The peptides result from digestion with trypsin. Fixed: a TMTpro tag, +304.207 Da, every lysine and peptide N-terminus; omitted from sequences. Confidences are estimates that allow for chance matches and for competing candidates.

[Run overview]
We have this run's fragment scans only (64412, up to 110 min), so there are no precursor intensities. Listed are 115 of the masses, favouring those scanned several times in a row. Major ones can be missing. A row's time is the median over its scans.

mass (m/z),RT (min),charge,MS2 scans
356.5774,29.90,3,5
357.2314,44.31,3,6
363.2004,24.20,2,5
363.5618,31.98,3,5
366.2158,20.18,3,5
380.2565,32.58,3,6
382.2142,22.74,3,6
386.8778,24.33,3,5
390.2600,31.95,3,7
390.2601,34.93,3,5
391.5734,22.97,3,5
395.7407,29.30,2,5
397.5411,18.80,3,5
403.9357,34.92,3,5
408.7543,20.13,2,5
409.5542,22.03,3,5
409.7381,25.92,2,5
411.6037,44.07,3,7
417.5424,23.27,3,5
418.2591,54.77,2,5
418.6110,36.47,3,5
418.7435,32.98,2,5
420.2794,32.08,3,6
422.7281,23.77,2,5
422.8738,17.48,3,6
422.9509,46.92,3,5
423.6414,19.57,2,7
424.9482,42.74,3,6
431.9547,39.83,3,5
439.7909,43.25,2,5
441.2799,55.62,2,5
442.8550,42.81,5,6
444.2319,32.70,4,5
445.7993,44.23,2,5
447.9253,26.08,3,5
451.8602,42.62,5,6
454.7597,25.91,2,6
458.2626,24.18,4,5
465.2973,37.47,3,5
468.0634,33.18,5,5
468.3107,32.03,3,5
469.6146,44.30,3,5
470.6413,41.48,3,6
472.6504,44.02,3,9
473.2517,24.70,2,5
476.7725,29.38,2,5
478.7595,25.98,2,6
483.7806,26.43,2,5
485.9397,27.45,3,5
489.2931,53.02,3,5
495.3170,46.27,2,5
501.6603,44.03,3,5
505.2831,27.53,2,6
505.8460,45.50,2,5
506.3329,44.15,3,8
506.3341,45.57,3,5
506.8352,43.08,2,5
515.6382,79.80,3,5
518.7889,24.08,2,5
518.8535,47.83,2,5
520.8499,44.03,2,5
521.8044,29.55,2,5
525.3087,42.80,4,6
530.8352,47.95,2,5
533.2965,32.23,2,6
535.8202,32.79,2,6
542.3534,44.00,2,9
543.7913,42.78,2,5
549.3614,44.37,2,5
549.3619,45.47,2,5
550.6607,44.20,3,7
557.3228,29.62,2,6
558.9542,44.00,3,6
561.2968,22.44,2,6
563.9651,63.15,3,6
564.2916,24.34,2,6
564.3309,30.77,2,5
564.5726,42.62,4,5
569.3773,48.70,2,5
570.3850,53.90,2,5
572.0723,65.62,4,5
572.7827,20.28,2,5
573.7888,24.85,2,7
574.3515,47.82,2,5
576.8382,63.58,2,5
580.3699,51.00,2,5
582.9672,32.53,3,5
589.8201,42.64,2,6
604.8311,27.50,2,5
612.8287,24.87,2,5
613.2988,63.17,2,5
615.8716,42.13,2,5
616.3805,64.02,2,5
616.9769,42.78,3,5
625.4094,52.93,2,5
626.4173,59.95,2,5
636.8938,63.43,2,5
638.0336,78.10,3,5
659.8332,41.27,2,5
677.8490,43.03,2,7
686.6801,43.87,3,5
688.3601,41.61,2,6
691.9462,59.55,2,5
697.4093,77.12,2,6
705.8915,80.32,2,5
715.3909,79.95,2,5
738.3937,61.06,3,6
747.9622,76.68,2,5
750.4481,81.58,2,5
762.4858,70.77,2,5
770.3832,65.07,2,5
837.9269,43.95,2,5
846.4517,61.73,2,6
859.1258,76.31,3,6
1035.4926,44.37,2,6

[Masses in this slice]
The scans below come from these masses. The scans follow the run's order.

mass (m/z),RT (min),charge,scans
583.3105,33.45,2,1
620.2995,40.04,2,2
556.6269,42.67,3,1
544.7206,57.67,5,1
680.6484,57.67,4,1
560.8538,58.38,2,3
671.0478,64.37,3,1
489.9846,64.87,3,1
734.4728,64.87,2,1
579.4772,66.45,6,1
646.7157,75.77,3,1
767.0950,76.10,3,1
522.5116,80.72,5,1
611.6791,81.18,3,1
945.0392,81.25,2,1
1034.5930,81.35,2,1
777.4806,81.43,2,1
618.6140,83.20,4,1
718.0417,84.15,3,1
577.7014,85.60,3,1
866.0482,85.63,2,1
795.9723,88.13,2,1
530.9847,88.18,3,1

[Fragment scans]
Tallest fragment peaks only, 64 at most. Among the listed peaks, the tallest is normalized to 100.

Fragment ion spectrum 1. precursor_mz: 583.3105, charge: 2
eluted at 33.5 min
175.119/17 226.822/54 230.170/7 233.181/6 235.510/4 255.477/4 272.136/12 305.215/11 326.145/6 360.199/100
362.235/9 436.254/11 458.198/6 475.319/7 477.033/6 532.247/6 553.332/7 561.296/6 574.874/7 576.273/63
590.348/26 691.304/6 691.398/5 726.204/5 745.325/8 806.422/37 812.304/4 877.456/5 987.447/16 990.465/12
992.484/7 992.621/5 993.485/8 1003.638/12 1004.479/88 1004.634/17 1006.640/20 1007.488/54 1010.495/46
Putative peptide: GLDTDANR
Confidence in the match: firm
What each peak is:
175.119 → y1
272.136 → y2-NH3
305.215 → cleaved tag
360.199 → y3
362.235 → b1
458.198 → y4-NH3
475.319 → b2
576.273 → y5
590.348 → b3
691.304 → y6
691.398 → b4
806.422 → b5
877.456 → b6

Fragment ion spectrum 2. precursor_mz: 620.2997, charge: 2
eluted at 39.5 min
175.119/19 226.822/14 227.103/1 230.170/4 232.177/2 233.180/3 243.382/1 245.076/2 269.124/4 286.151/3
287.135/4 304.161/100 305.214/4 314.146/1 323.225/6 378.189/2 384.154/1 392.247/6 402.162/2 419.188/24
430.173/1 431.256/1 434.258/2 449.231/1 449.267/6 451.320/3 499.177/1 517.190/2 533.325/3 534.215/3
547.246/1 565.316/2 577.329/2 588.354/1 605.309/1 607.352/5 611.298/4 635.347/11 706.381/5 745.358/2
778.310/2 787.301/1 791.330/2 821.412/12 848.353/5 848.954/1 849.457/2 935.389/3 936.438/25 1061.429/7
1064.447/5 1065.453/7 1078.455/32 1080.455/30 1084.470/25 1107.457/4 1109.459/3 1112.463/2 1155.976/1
Putative peptide: SGWADDER
Confidence in the match: firm
What each peak is:
175.119 → y1
245.076 → internal DE
286.151 → y2-H2O
287.135 → y2-NH3
304.161 → y2
305.214 → cleaved tag
392.247 → b1
402.162 → y3-NH3
419.188 → y3
430.173 → internal GWAD
431.256 → b2-H2O
449.267 → b2
517.190 → y4-NH3
534.215 → y4
607.352 → a3
611.298 → parent-H2O++
635.347 → b3
706.381 → b4
791.330 → y6
821.412 → b5
848.353 → y7
936.438 → b6

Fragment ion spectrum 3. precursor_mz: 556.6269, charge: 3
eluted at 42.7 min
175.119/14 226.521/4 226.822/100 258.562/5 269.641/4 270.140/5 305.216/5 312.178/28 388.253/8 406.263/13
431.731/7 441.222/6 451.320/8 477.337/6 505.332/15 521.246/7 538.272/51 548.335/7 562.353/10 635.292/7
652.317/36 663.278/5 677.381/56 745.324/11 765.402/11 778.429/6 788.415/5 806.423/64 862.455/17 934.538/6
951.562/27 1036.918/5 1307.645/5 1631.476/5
Putative peptide: TVGDEPLNPEHR
Confidence in the match: firm
What each peak is:
175.119 → y1
269.641 → y4++
305.216 → cleaved tag
312.178 → y2
406.263 → b1
431.731 → y7++
441.222 → y3
477.337 → a2
505.332 → b2
521.246 → y4-NH3
538.272 → y4
562.353 → b3
635.292 → y5-NH3
652.317 → y5
677.381 → b4
765.402 → y6
778.429 → a5
788.415 → b5-H2O
806.423 → b5
862.455 → y7

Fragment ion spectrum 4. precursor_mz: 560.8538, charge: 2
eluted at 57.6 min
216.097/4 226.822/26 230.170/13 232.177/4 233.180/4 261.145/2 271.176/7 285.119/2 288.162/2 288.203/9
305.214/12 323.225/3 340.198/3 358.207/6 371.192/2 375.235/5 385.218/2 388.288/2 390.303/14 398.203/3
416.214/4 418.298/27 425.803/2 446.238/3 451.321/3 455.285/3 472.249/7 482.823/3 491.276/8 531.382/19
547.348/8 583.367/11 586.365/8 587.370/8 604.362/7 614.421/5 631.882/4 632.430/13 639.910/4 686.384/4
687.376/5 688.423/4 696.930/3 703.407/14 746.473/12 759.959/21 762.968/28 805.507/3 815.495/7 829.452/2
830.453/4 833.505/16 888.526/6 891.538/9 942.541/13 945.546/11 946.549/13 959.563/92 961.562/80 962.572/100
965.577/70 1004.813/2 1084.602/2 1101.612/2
Putative peptide: IITNSLR
Confidence in the match: good
What each peak is:
271.176 → y2-NH3
288.203 → y2
305.214 → cleaved tag
358.207 → y3-NH3
375.235 → y3
390.303 → a1
416.214 → internal ITNS
418.298 → b1
472.249 → y4-NH3
531.382 → b2
614.421 → b3-H2O
632.430 → b3
686.384 → y6-NH3
703.407 → y6
746.473 → b4
805.507 → a5
815.495 → b5-H2O
833.505 → b5

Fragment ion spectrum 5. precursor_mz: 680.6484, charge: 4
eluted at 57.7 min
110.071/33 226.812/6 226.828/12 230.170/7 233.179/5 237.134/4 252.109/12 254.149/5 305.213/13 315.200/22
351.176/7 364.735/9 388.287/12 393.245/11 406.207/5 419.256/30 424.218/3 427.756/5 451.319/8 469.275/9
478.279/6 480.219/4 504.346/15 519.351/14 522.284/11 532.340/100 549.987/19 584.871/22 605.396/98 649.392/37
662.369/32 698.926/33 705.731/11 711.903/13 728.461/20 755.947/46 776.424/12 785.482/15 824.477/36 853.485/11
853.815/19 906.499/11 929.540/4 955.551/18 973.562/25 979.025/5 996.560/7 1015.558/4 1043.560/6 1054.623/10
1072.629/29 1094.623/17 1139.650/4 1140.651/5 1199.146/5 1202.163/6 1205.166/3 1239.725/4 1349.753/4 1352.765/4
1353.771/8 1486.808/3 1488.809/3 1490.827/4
Putative peptide: NIPVGSTVHNVEMKPGK
Confidence in the match: firm
What each peak is:
110.071 → Imm-H
237.134 → internal VH
252.109 → internal HN
254.149 → internal PVG
305.213 → cleaved tag
351.176 → internal VHN
419.256 → b1
451.319 → y1
480.219 → internal HNVE
504.346 → a2
519.351 → y4++
532.340 → b2
549.987 → y9+++
584.871 → y5++
605.396 → y3
649.392 → y6++
662.369 → b10++
698.926 → y7++
705.731 → b14+++
711.903 → b11++
728.461 → b4
755.947 → y8++
776.424 → b12++
785.482 → b5
824.477 → y9++
955.551 → b7-H2O
973.562 → b7
996.560 → y13++
1054.623 → b8-H2O
1072.629 → b8
1094.623 → y15++

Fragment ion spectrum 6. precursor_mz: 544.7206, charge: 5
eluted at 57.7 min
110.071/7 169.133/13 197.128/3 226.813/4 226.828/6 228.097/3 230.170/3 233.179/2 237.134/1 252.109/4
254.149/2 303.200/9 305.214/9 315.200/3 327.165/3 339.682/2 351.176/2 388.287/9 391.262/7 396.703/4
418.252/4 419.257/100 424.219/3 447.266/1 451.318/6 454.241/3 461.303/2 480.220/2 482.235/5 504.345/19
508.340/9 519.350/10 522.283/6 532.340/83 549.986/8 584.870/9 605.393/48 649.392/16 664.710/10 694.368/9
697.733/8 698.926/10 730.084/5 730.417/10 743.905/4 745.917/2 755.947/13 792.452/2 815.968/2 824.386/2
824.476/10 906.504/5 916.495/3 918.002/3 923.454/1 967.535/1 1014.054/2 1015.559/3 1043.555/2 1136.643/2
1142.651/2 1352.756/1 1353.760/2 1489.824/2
Same neutral mass as scan 5, at another charge and at about the same time. The peaks in common include that scan's y3, y4++, y5++, y6++, y7++, y8++, y9++ and y9+++.
Putative peptide: NIPVGSTVHNVEMKPGK
Confidence in the match: firm
What each peak is:
110.071 → Imm-H
169.133 → internal PV-CO
197.128 → internal PV
237.134 → internal VH
252.109 → internal HN
254.149 → internal PVG
303.200 → y3++
305.214 → cleaved tag
351.176 → internal VHN
391.262 → a1
419.257 → b1
451.318 → y1
480.220 → internal HNVE
504.345 → a2
508.340 → y2
519.350 → y4++
532.340 → b2
549.986 → y9+++
584.870 → y5++
605.393 → y3
649.392 → y6++
664.710 → y13+++
697.733 → y14+++
698.926 → y7++
730.084 → y15+++
730.417 → y15+++ isotope
755.947 → y8++
815.968 → y9-NH3++
824.476 → y9++
1142.651 → y16-NH3++

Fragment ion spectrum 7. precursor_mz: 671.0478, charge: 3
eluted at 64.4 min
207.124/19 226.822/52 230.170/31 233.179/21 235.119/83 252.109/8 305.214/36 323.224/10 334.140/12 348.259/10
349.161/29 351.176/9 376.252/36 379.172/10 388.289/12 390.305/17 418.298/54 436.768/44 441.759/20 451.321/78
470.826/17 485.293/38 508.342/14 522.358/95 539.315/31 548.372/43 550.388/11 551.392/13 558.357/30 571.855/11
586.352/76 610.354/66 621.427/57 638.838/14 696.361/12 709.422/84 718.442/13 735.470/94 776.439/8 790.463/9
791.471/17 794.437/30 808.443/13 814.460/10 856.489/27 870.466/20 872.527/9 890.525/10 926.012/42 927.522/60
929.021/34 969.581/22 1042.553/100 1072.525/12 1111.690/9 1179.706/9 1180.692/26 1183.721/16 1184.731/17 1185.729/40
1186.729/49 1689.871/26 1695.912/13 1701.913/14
Putative peptide: AYAVFADPHNVAK
Confidence in the match: firm
What each peak is:
207.124 → internal PH-CO
235.119 → internal PH
252.109 → internal HN
305.214 → cleaved tag
334.140 → internal FAD
348.259 → a1
349.161 → internal PHN
351.176 → internal HNV
376.252 → b1
436.768 → y5++
451.321 → y1
485.293 → y6++
522.358 → y2
539.315 → b2
610.354 → b3
621.427 → y3
638.838 → b9++
709.422 → b4
718.442 → y4-NH3
735.470 → y4
856.489 → b5
872.527 → y5
927.522 → b6
969.581 → y6
1042.553 → b7

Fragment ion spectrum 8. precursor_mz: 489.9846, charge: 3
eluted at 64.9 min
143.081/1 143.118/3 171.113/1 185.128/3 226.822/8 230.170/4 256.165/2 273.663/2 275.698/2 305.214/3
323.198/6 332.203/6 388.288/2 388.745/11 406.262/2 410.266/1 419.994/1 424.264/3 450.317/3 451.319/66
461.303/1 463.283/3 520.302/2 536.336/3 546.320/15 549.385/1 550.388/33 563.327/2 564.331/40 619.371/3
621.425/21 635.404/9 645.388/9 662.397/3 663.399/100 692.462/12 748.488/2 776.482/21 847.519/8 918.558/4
Putative peptide: TGTVLAAVK
Confidence in the match: firm
What each peak is:
143.081 → internal AA
143.118 → internal AV-CO
171.113 → internal AV
185.128 → internal LA
256.165 → internal LAA
275.698 → y2++
305.214 → cleaved tag
406.262 → b1
451.319 → y1
463.283 → b2
536.336 → a3
546.320 → b3-H2O
550.388 → y2
564.331 → b3
621.425 → y3
635.404 → a4
645.388 → b4-H2O
663.399 → b4
692.462 → y4
748.488 → a5
776.482 → b5
847.519 → b6
918.558 → b7

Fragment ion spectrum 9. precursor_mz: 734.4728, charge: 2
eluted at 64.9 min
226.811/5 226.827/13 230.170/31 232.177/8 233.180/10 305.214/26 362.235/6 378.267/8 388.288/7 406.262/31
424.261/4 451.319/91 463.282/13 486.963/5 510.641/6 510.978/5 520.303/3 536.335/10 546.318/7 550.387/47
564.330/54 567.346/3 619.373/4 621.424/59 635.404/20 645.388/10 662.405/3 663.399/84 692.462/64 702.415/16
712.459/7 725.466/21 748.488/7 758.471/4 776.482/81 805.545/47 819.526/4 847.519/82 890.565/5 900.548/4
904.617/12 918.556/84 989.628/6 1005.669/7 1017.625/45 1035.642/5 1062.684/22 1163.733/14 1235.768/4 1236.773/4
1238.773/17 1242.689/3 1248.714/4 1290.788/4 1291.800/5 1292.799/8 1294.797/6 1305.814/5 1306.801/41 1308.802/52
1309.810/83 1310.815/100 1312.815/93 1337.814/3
Same neutral mass as scan 8, in a different charge state and at about the same time. Recurring here: that scan's b4, b5, b6, b7, y1, y2, y3 and y4.
Putative peptide: TGTVLAAVK
Confidence in the match: firm
What each peak is:
305.214 → cleaved tag
378.267 → a1
406.262 → b1
451.319 → y1
463.282 → b2
536.335 → a3
546.318 → b3-H2O
550.387 → y2
564.330 → b3
621.424 → y3
635.404 → a4
645.388 → b4-H2O
663.399 → b4
692.462 → y4
725.466 → parent-H2O++
748.488 → a5
758.471 → b5-H2O
776.482 → b5
805.545 → y5
819.526 → a6
847.519 → b6
890.565 → a7
900.548 → b7-H2O
904.617 → y6
918.556 → b7
989.628 → a8
1005.669 → y7
1017.625 → b8
1062.684 → y8

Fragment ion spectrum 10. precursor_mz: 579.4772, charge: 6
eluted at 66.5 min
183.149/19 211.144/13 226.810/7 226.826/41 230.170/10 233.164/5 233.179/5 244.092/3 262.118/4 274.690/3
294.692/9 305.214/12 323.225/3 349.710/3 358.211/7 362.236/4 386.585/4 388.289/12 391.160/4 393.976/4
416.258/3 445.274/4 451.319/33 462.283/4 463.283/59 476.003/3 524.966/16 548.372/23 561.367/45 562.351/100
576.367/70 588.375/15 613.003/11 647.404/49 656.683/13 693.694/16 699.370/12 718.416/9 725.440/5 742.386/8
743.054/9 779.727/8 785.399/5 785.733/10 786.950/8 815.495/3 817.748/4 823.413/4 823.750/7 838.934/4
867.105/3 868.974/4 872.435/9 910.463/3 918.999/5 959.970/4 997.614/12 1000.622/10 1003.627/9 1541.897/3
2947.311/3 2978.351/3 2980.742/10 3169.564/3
Putative peptide: TGIAPLFNEEQMTYHYDKHHK
Confidence in the match: firm
What each peak is:
183.149 → internal PL-CO
211.144 → internal PL
244.092 → internal NE
262.118 → internal FN
294.692 → y2++
305.214 → cleaved tag
358.211 → internal PLF
386.585 → y4+++
391.160 → internal FNE
445.274 → b2-H2O
451.319 → y1
463.283 → b2
524.966 → y7+++
548.372 → a3
576.367 → b3
588.375 → y2
613.003 → y9+++
647.404 → b4
656.683 → y10+++
699.370 → y11+++
718.416 → y6++
725.440 → y3
742.386 → y12+++
785.399 → y13+++
785.733 → y13+++ isotope
786.950 → y7++
823.413 → y14+++
823.750 → y14+++ isotope
872.435 → y15+++
918.999 → y9++

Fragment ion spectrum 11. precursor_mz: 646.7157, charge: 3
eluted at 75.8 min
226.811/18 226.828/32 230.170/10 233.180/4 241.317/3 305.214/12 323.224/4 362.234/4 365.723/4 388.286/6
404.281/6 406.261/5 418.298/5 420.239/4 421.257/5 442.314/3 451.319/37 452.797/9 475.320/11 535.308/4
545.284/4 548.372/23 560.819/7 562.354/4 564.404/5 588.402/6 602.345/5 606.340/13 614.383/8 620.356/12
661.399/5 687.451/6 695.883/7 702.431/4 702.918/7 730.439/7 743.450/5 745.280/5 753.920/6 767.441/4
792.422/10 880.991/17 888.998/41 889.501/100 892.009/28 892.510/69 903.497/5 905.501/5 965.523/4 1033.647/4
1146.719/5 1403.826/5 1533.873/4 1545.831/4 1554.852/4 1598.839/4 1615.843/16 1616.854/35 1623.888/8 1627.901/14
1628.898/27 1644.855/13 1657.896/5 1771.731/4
Putative peptide: TQ[Deamidated]AWLESLRPK
Confidence in the match: firm
What each peak is:
305.214 → cleaved tag
406.261 → b1
451.319 → y1
452.797 → y5++
535.308 → b2
548.372 → y2
606.340 → b3
687.451 → y3-NH3
695.883 → b9++
792.422 → b4
905.501 → b5
1146.719 → y7
1403.826 → y9

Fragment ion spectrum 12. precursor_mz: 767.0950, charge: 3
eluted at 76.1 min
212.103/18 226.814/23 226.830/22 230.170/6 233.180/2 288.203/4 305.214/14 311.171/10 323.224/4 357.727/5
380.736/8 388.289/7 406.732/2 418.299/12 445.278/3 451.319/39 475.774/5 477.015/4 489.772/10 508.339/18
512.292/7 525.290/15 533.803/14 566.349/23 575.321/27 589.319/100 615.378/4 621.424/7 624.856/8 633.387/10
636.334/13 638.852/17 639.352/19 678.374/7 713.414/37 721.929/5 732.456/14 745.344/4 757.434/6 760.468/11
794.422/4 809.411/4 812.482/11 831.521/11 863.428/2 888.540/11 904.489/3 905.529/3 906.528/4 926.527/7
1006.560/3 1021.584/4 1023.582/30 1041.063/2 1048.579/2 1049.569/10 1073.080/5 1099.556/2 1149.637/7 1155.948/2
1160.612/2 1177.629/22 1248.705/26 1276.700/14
Putative peptide: RLADSMAQVPNVFDK
Confidence in the match: firm
What each peak is:
212.103 → internal PN
305.214 → cleaved tag
311.171 → internal VPN
323.224 → b3++
380.736 → b4++
451.319 → y1
489.772 → b6++
512.292 → y6++
525.290 → b7++
566.349 → y2
589.319 → b8++
638.852 → b9++
639.352 → b9++ isotope
678.374 → b10-H2O++
713.414 → y3
760.468 → b4
812.482 → y4
926.527 → y5
1006.560 → y6-NH3
1021.584 → a7
1023.582 → y6
1049.569 → b7
1149.637 → a8
1160.612 → b8-NH3
1177.629 → b8
1248.705 → a9
1276.700 → b9

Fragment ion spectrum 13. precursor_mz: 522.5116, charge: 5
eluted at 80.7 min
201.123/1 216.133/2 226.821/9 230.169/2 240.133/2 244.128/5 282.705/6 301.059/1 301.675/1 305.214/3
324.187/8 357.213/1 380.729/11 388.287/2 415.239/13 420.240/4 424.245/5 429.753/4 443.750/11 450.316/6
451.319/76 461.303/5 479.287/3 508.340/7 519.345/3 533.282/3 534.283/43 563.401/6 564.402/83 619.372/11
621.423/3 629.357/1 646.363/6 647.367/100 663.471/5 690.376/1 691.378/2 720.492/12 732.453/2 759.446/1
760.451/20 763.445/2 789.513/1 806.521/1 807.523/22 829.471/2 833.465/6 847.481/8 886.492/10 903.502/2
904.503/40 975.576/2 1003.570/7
Putative peptide: unknown
Part of the spectrum fits: DNLLSGVLK (3+), giving y1 451.319, b2 534.283, y2 564.402, b3 647.367, y3 663.471, y4 720.492, b4 760.451, y5 807.523, b5 847.481, b6 904.503, b7 1003.570

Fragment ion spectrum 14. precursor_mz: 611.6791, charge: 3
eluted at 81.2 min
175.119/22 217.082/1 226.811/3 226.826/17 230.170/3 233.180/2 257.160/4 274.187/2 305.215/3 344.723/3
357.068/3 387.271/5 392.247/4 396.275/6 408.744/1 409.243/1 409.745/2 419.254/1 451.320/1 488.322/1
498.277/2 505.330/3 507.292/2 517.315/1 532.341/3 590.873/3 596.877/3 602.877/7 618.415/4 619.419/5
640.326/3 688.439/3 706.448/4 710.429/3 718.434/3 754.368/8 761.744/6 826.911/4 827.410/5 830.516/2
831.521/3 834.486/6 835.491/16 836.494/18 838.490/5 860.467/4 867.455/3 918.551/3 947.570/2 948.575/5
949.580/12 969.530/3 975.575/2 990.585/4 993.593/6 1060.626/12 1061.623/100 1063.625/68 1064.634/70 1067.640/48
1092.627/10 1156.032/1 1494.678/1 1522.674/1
Putative peptide: NLAEQLGMSITPVR
Confidence in the match: good
What each peak is:
175.119 → y1
257.160 → y2-NH3
274.187 → y2
305.215 → cleaved tag
419.254 → b1
532.341 → b2
Probable second peptide in the scan: SILSELVR (2+), giving y3 387.271, b2 505.330, b3 618.415, b5 834.486, b6 947.570

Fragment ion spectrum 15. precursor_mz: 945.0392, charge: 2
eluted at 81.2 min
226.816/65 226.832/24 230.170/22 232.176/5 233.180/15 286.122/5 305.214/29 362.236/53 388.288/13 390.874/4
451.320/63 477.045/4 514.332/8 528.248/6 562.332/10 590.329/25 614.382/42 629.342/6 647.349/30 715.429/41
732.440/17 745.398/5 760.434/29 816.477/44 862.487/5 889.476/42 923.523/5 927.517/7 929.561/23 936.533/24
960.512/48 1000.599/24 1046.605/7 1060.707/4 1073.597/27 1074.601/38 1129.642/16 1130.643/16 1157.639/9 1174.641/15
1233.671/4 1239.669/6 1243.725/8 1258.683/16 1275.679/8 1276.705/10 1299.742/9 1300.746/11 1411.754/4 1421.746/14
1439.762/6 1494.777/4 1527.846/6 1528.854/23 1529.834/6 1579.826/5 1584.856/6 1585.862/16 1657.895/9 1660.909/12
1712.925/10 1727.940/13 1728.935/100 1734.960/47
Putative peptide: GPMGLEALTTYK
Confidence in the match: firm
What each peak is:
286.122 → internal PMG
305.214 → cleaved tag
362.236 → b1
451.320 → y1
528.248 → internal PMGLE
562.332 → a3
590.329 → b3
614.382 → y2
629.342 → b4-H2O
647.349 → b4
715.429 → y3
732.440 → a5
760.434 → b5
816.477 → y4
889.476 → b6
929.561 → y5
960.512 → b7
1000.599 → y6
1073.597 → b8
1129.642 → y7
1130.643 → y7 isotope
1174.641 → b9
1299.742 → y9
1300.746 → y9 isotope
1527.846 → y11

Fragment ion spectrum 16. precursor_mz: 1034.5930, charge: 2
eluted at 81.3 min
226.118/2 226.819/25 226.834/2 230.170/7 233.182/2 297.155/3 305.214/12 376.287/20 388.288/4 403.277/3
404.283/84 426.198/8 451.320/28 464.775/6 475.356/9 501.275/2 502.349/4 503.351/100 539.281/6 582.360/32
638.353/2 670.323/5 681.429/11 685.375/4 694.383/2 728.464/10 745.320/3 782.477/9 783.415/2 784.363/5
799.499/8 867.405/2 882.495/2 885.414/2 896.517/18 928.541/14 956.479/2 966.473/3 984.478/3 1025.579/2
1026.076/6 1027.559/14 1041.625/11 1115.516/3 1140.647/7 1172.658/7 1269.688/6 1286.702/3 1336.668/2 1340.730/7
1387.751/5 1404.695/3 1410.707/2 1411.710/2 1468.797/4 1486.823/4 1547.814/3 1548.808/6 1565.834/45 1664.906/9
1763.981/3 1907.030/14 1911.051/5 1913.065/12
Putative peptide: VVPQAELMNTVMK
Confidence in the match: firm
What each peak is:
226.118 → internal PQ
297.155 → internal PQA
305.214 → cleaved tag
376.287 → a1
404.283 → b1
426.198 → internal PQAE
451.320 → y1
475.356 → a2
503.351 → b2
539.281 → internal PQAEL
582.360 → y2
670.323 → internal PQAELM
681.429 → y3
728.464 → b4
782.477 → y4
783.415 → y11++
799.499 → b5
896.517 → y5
928.541 → b6
1025.579 → parent-H2O++
1026.076 → parent-NH3++
1027.559 → y6
1041.625 → b7
1140.647 → y7
1172.658 → b8
1269.688 → y8
1286.702 → b9
1340.730 → y9
1387.751 → b10
1486.823 → b11
1547.814 → y11-H2O
1548.808 → y11-NH3
1565.834 → y11
1664.906 → y12

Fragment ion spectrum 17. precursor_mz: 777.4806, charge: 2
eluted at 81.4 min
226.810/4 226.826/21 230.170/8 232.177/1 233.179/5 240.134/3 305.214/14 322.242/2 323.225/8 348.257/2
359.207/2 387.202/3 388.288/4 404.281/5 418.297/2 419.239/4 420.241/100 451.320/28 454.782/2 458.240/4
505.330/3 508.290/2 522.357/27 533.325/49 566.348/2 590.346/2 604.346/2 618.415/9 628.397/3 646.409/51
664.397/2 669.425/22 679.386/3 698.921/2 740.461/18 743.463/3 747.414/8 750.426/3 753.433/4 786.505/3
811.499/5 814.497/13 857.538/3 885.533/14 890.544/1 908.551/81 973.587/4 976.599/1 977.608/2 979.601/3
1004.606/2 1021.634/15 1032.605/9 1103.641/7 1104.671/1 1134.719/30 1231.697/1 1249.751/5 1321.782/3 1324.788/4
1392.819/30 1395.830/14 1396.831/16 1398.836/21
Putative peptide: N[Deamidated]LLPAAFAK
Confidence in the match: firm
What each peak is:
240.134 → internal PAA
305.214 → cleaved tag
387.202 → internal PAAF
420.241 → b1
451.320 → y1
454.782 → y6++
458.240 → internal PAAFA
505.330 → a2
522.357 → y2
533.325 → b2
618.415 → a3
628.397 → b3-H2O
646.409 → b3
669.425 → y3
740.461 → y4
743.463 → b4
786.505 → a5
811.499 → y5
814.497 → b5
857.538 → a6
885.533 → b6
908.551 → y6
1004.606 → y7-NH3
1021.634 → y7
1032.605 → b7
1103.641 → b8
1134.719 → y8

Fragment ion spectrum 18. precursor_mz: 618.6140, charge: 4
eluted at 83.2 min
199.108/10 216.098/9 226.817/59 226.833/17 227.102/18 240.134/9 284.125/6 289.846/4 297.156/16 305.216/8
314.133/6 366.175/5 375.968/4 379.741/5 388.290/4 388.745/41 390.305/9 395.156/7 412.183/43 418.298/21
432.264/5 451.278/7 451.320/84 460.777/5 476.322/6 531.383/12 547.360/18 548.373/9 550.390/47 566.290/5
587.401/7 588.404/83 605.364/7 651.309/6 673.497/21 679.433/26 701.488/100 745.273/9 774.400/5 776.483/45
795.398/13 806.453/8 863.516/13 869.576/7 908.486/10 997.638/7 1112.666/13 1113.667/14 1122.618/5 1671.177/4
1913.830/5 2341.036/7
Putative peptide: LLGLPAQDPAAGSLSPEVK
Confidence in the match: firm
What each peak is:
199.108 → internal PE-CO
216.098 → internal AGS
227.102 → internal PE
240.134 → internal PAA
284.125 → internal DPA
297.156 → internal PAQ
305.216 → cleaved tag
314.133 → internal SPE
379.741 → y4-H2O++
388.745 → y4++
390.305 → a1
412.183 → internal PAQD
418.298 → b1
432.264 → y5++
451.320 → y1
531.383 → b2
550.390 → y2
588.404 → b3
673.497 → a4
679.433 → y3
701.488 → b4
776.483 → y4
863.516 → y5
869.576 → b6
997.638 → b7
1112.666 → b8
1113.667 → b8 isotope

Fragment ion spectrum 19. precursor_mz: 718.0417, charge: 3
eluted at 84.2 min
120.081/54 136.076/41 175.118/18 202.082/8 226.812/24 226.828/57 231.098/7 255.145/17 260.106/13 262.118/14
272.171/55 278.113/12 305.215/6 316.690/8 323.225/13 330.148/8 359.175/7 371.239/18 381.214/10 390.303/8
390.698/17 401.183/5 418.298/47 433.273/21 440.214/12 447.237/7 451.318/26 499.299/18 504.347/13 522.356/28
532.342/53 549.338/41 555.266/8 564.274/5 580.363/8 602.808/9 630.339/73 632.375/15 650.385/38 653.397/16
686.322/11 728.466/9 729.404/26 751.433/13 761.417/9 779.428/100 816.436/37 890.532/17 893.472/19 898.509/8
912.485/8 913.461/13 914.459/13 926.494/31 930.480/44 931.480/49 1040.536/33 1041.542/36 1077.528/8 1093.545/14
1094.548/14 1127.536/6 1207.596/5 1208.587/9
Putative peptide: M[Oxidation]QEALM[Oxidation]SLMQMAK
Confidence in the match: good
What each peak is:
305.215 → cleaved tag
451.318 → y1
504.347 → y2-H2O
522.356 → y2
653.397 → y3
893.472 → b5
912.485 → y5
1127.536 → b7

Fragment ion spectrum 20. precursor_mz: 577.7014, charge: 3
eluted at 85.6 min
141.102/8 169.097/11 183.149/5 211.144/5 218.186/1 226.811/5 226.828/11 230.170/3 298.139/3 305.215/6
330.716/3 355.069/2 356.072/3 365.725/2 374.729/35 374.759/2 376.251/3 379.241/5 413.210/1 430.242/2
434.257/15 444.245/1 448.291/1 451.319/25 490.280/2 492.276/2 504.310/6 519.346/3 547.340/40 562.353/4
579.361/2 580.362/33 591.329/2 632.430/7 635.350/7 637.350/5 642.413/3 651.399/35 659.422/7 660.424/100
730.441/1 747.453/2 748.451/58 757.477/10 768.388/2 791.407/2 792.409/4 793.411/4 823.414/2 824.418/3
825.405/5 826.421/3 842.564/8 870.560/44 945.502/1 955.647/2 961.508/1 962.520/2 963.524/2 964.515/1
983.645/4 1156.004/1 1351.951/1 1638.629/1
Putative peptide: ELLPLIPAEK
Confidence in the match: firm
What each peak is:
141.102 → internal PA-CO
169.097 → internal PA
183.149 → internal LP-CO
211.144 → internal LP
298.139 → internal PAE
305.215 → cleaved tag
365.725 → y4-H2O++
374.729 → y4++
434.257 → b1
451.319 → y1
519.346 → a2
547.340 → b2
562.353 → y2-H2O
580.362 → y2
632.430 → a3
642.413 → b3-H2O
651.399 → y3
660.424 → b3
730.441 → y4-H2O
748.451 → y4
757.477 → b4
842.564 → a5
870.560 → b5
955.647 → a6
983.645 → b6

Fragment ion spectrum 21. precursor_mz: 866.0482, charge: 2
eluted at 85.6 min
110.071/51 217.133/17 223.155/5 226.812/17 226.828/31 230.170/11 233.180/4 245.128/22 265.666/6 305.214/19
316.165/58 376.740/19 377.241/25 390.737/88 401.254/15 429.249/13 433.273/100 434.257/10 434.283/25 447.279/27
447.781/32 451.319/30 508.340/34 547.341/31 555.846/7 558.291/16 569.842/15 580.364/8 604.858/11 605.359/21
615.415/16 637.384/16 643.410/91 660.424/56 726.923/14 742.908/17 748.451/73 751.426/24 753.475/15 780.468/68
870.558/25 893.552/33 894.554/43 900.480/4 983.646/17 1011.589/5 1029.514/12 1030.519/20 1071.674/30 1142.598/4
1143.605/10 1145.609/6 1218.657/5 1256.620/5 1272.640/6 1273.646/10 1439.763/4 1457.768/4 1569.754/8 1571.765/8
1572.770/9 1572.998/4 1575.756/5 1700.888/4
Same neutral mass as scan 20, in a different charge state and at about the same time. The peaks in common include that scan's b1, b2, b3, b5, b6, y1, y2 and y4.
Putative peptide: ELLPLIPAEK
Confidence in the match: firm
What each peak is:
305.214 → cleaved tag
434.257 → b1
451.319 → y1
547.341 → b2
580.364 → y2
660.424 → b3
748.451 → y4
870.558 → b5
983.646 → b6
1071.674 → y7

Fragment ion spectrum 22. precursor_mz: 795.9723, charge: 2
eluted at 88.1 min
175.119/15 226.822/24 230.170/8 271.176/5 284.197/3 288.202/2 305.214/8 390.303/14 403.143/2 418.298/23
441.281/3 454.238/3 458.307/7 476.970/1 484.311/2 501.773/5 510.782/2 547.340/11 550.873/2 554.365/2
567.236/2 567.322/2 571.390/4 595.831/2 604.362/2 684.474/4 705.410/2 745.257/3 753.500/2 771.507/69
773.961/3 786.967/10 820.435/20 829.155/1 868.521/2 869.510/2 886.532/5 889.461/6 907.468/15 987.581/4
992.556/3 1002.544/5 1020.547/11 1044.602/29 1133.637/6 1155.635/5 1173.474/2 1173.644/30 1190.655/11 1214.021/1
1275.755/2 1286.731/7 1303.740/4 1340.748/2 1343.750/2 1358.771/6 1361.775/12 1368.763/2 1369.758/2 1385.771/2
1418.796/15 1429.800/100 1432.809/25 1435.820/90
Putative peptide: IEGTDSILGLLR
Confidence in the match: firm
What each peak is:
175.119 → y1
271.176 → y2-NH3
284.197 → internal ILG
288.202 → y2
305.214 → cleaved tag
390.303 → a1
403.143 → internal EGTD
418.298 → b1
441.281 → y4-NH3
458.307 → y4
547.340 → b2
554.365 → y5-NH3
571.390 → y5
604.362 → b3
684.474 → y6
705.410 → b4
753.500 → y7-H2O
771.507 → y7
786.967 → parent-H2O++
820.435 → b5
868.521 → y8-H2O
869.510 → y8-NH3
886.532 → y8
889.461 → b6-H2O
907.468 → b6
987.581 → y9
992.556 → a7
1002.544 → b7-H2O
1020.547 → b7
1044.602 → y10
1133.637 → b8
1155.635 → y11-H2O
1173.644 → y11
1190.655 → b9
1303.740 → b10

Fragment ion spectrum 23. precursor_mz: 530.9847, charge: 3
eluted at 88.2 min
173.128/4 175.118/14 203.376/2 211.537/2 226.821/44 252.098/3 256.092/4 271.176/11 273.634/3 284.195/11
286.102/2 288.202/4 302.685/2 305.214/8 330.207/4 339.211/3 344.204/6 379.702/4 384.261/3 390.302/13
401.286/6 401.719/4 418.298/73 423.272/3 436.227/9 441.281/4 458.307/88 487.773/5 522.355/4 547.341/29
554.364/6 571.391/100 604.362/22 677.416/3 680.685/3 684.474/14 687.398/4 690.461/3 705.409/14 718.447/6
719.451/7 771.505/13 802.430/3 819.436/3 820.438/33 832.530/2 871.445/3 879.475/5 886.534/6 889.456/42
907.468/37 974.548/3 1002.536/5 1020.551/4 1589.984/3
The same neutral mass as scan 22, at another charge and at about the same time. Recurring here: scan 22's b7, y1, y2, y4, y5, y6, y7 and y8.
Putative peptide: IEGTDSILGLLR
Confidence in the match: firm
What each peak is:
175.118 → y1
271.176 → y2-NH3
284.195 → internal ILG
288.202 → y2
305.214 → cleaved tag
384.261 → y3-NH3
390.302 → a1
401.286 → y3
418.298 → b1
441.281 → y4-NH3
458.307 → y4
547.341 → b2
554.364 → y5-NH3
571.391 → y5
604.362 → b3
677.416 → a4
684.474 → y6
687.398 → b4-H2O
705.409 → b4
771.505 → y7
802.430 → b5-H2O
820.438 → b5
879.475 → a6
886.534 → y8
889.456 → b6-H2O
907.468 → b6
1002.536 → b7-H2O
1020.551 → b7

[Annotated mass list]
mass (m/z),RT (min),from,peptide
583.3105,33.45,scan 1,GLDTDANR
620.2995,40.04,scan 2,SGWADDER
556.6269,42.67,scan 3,TVGDEPLNPEHR
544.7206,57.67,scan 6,NIPVGSTVHNVEMKPGK
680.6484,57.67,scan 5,NIPVGSTVHNVEMKPGK
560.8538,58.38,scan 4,IITNSLR
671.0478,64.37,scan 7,AYAVFADPHNVAK
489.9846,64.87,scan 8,TGTVLAAVK
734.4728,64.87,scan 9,TGTVLAAVK
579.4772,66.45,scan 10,TGIAPLFNEEQMTYHYDKHHK
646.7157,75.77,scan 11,TQ[Deamidated]AWLESLRPK
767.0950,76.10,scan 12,RLADSMAQVPNVFDK
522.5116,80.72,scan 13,unassigned
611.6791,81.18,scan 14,NLAEQLGMSITPVR
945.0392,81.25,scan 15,GPMGLEALTTYK
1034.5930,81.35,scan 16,VVPQAELMNTVMK
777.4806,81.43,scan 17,N[Deamidated]LLPAAFAK
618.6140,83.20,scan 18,LLGLPAQDPAAGSLSPEVK
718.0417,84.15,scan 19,M[Oxidation]QEALM[Oxidation]SLMQMAK
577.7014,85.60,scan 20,ELLPLIPAEK
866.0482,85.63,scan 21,ELLPLIPAEK
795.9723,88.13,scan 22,IEGTDSILGLLR
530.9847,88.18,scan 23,IEGTDSILGLLR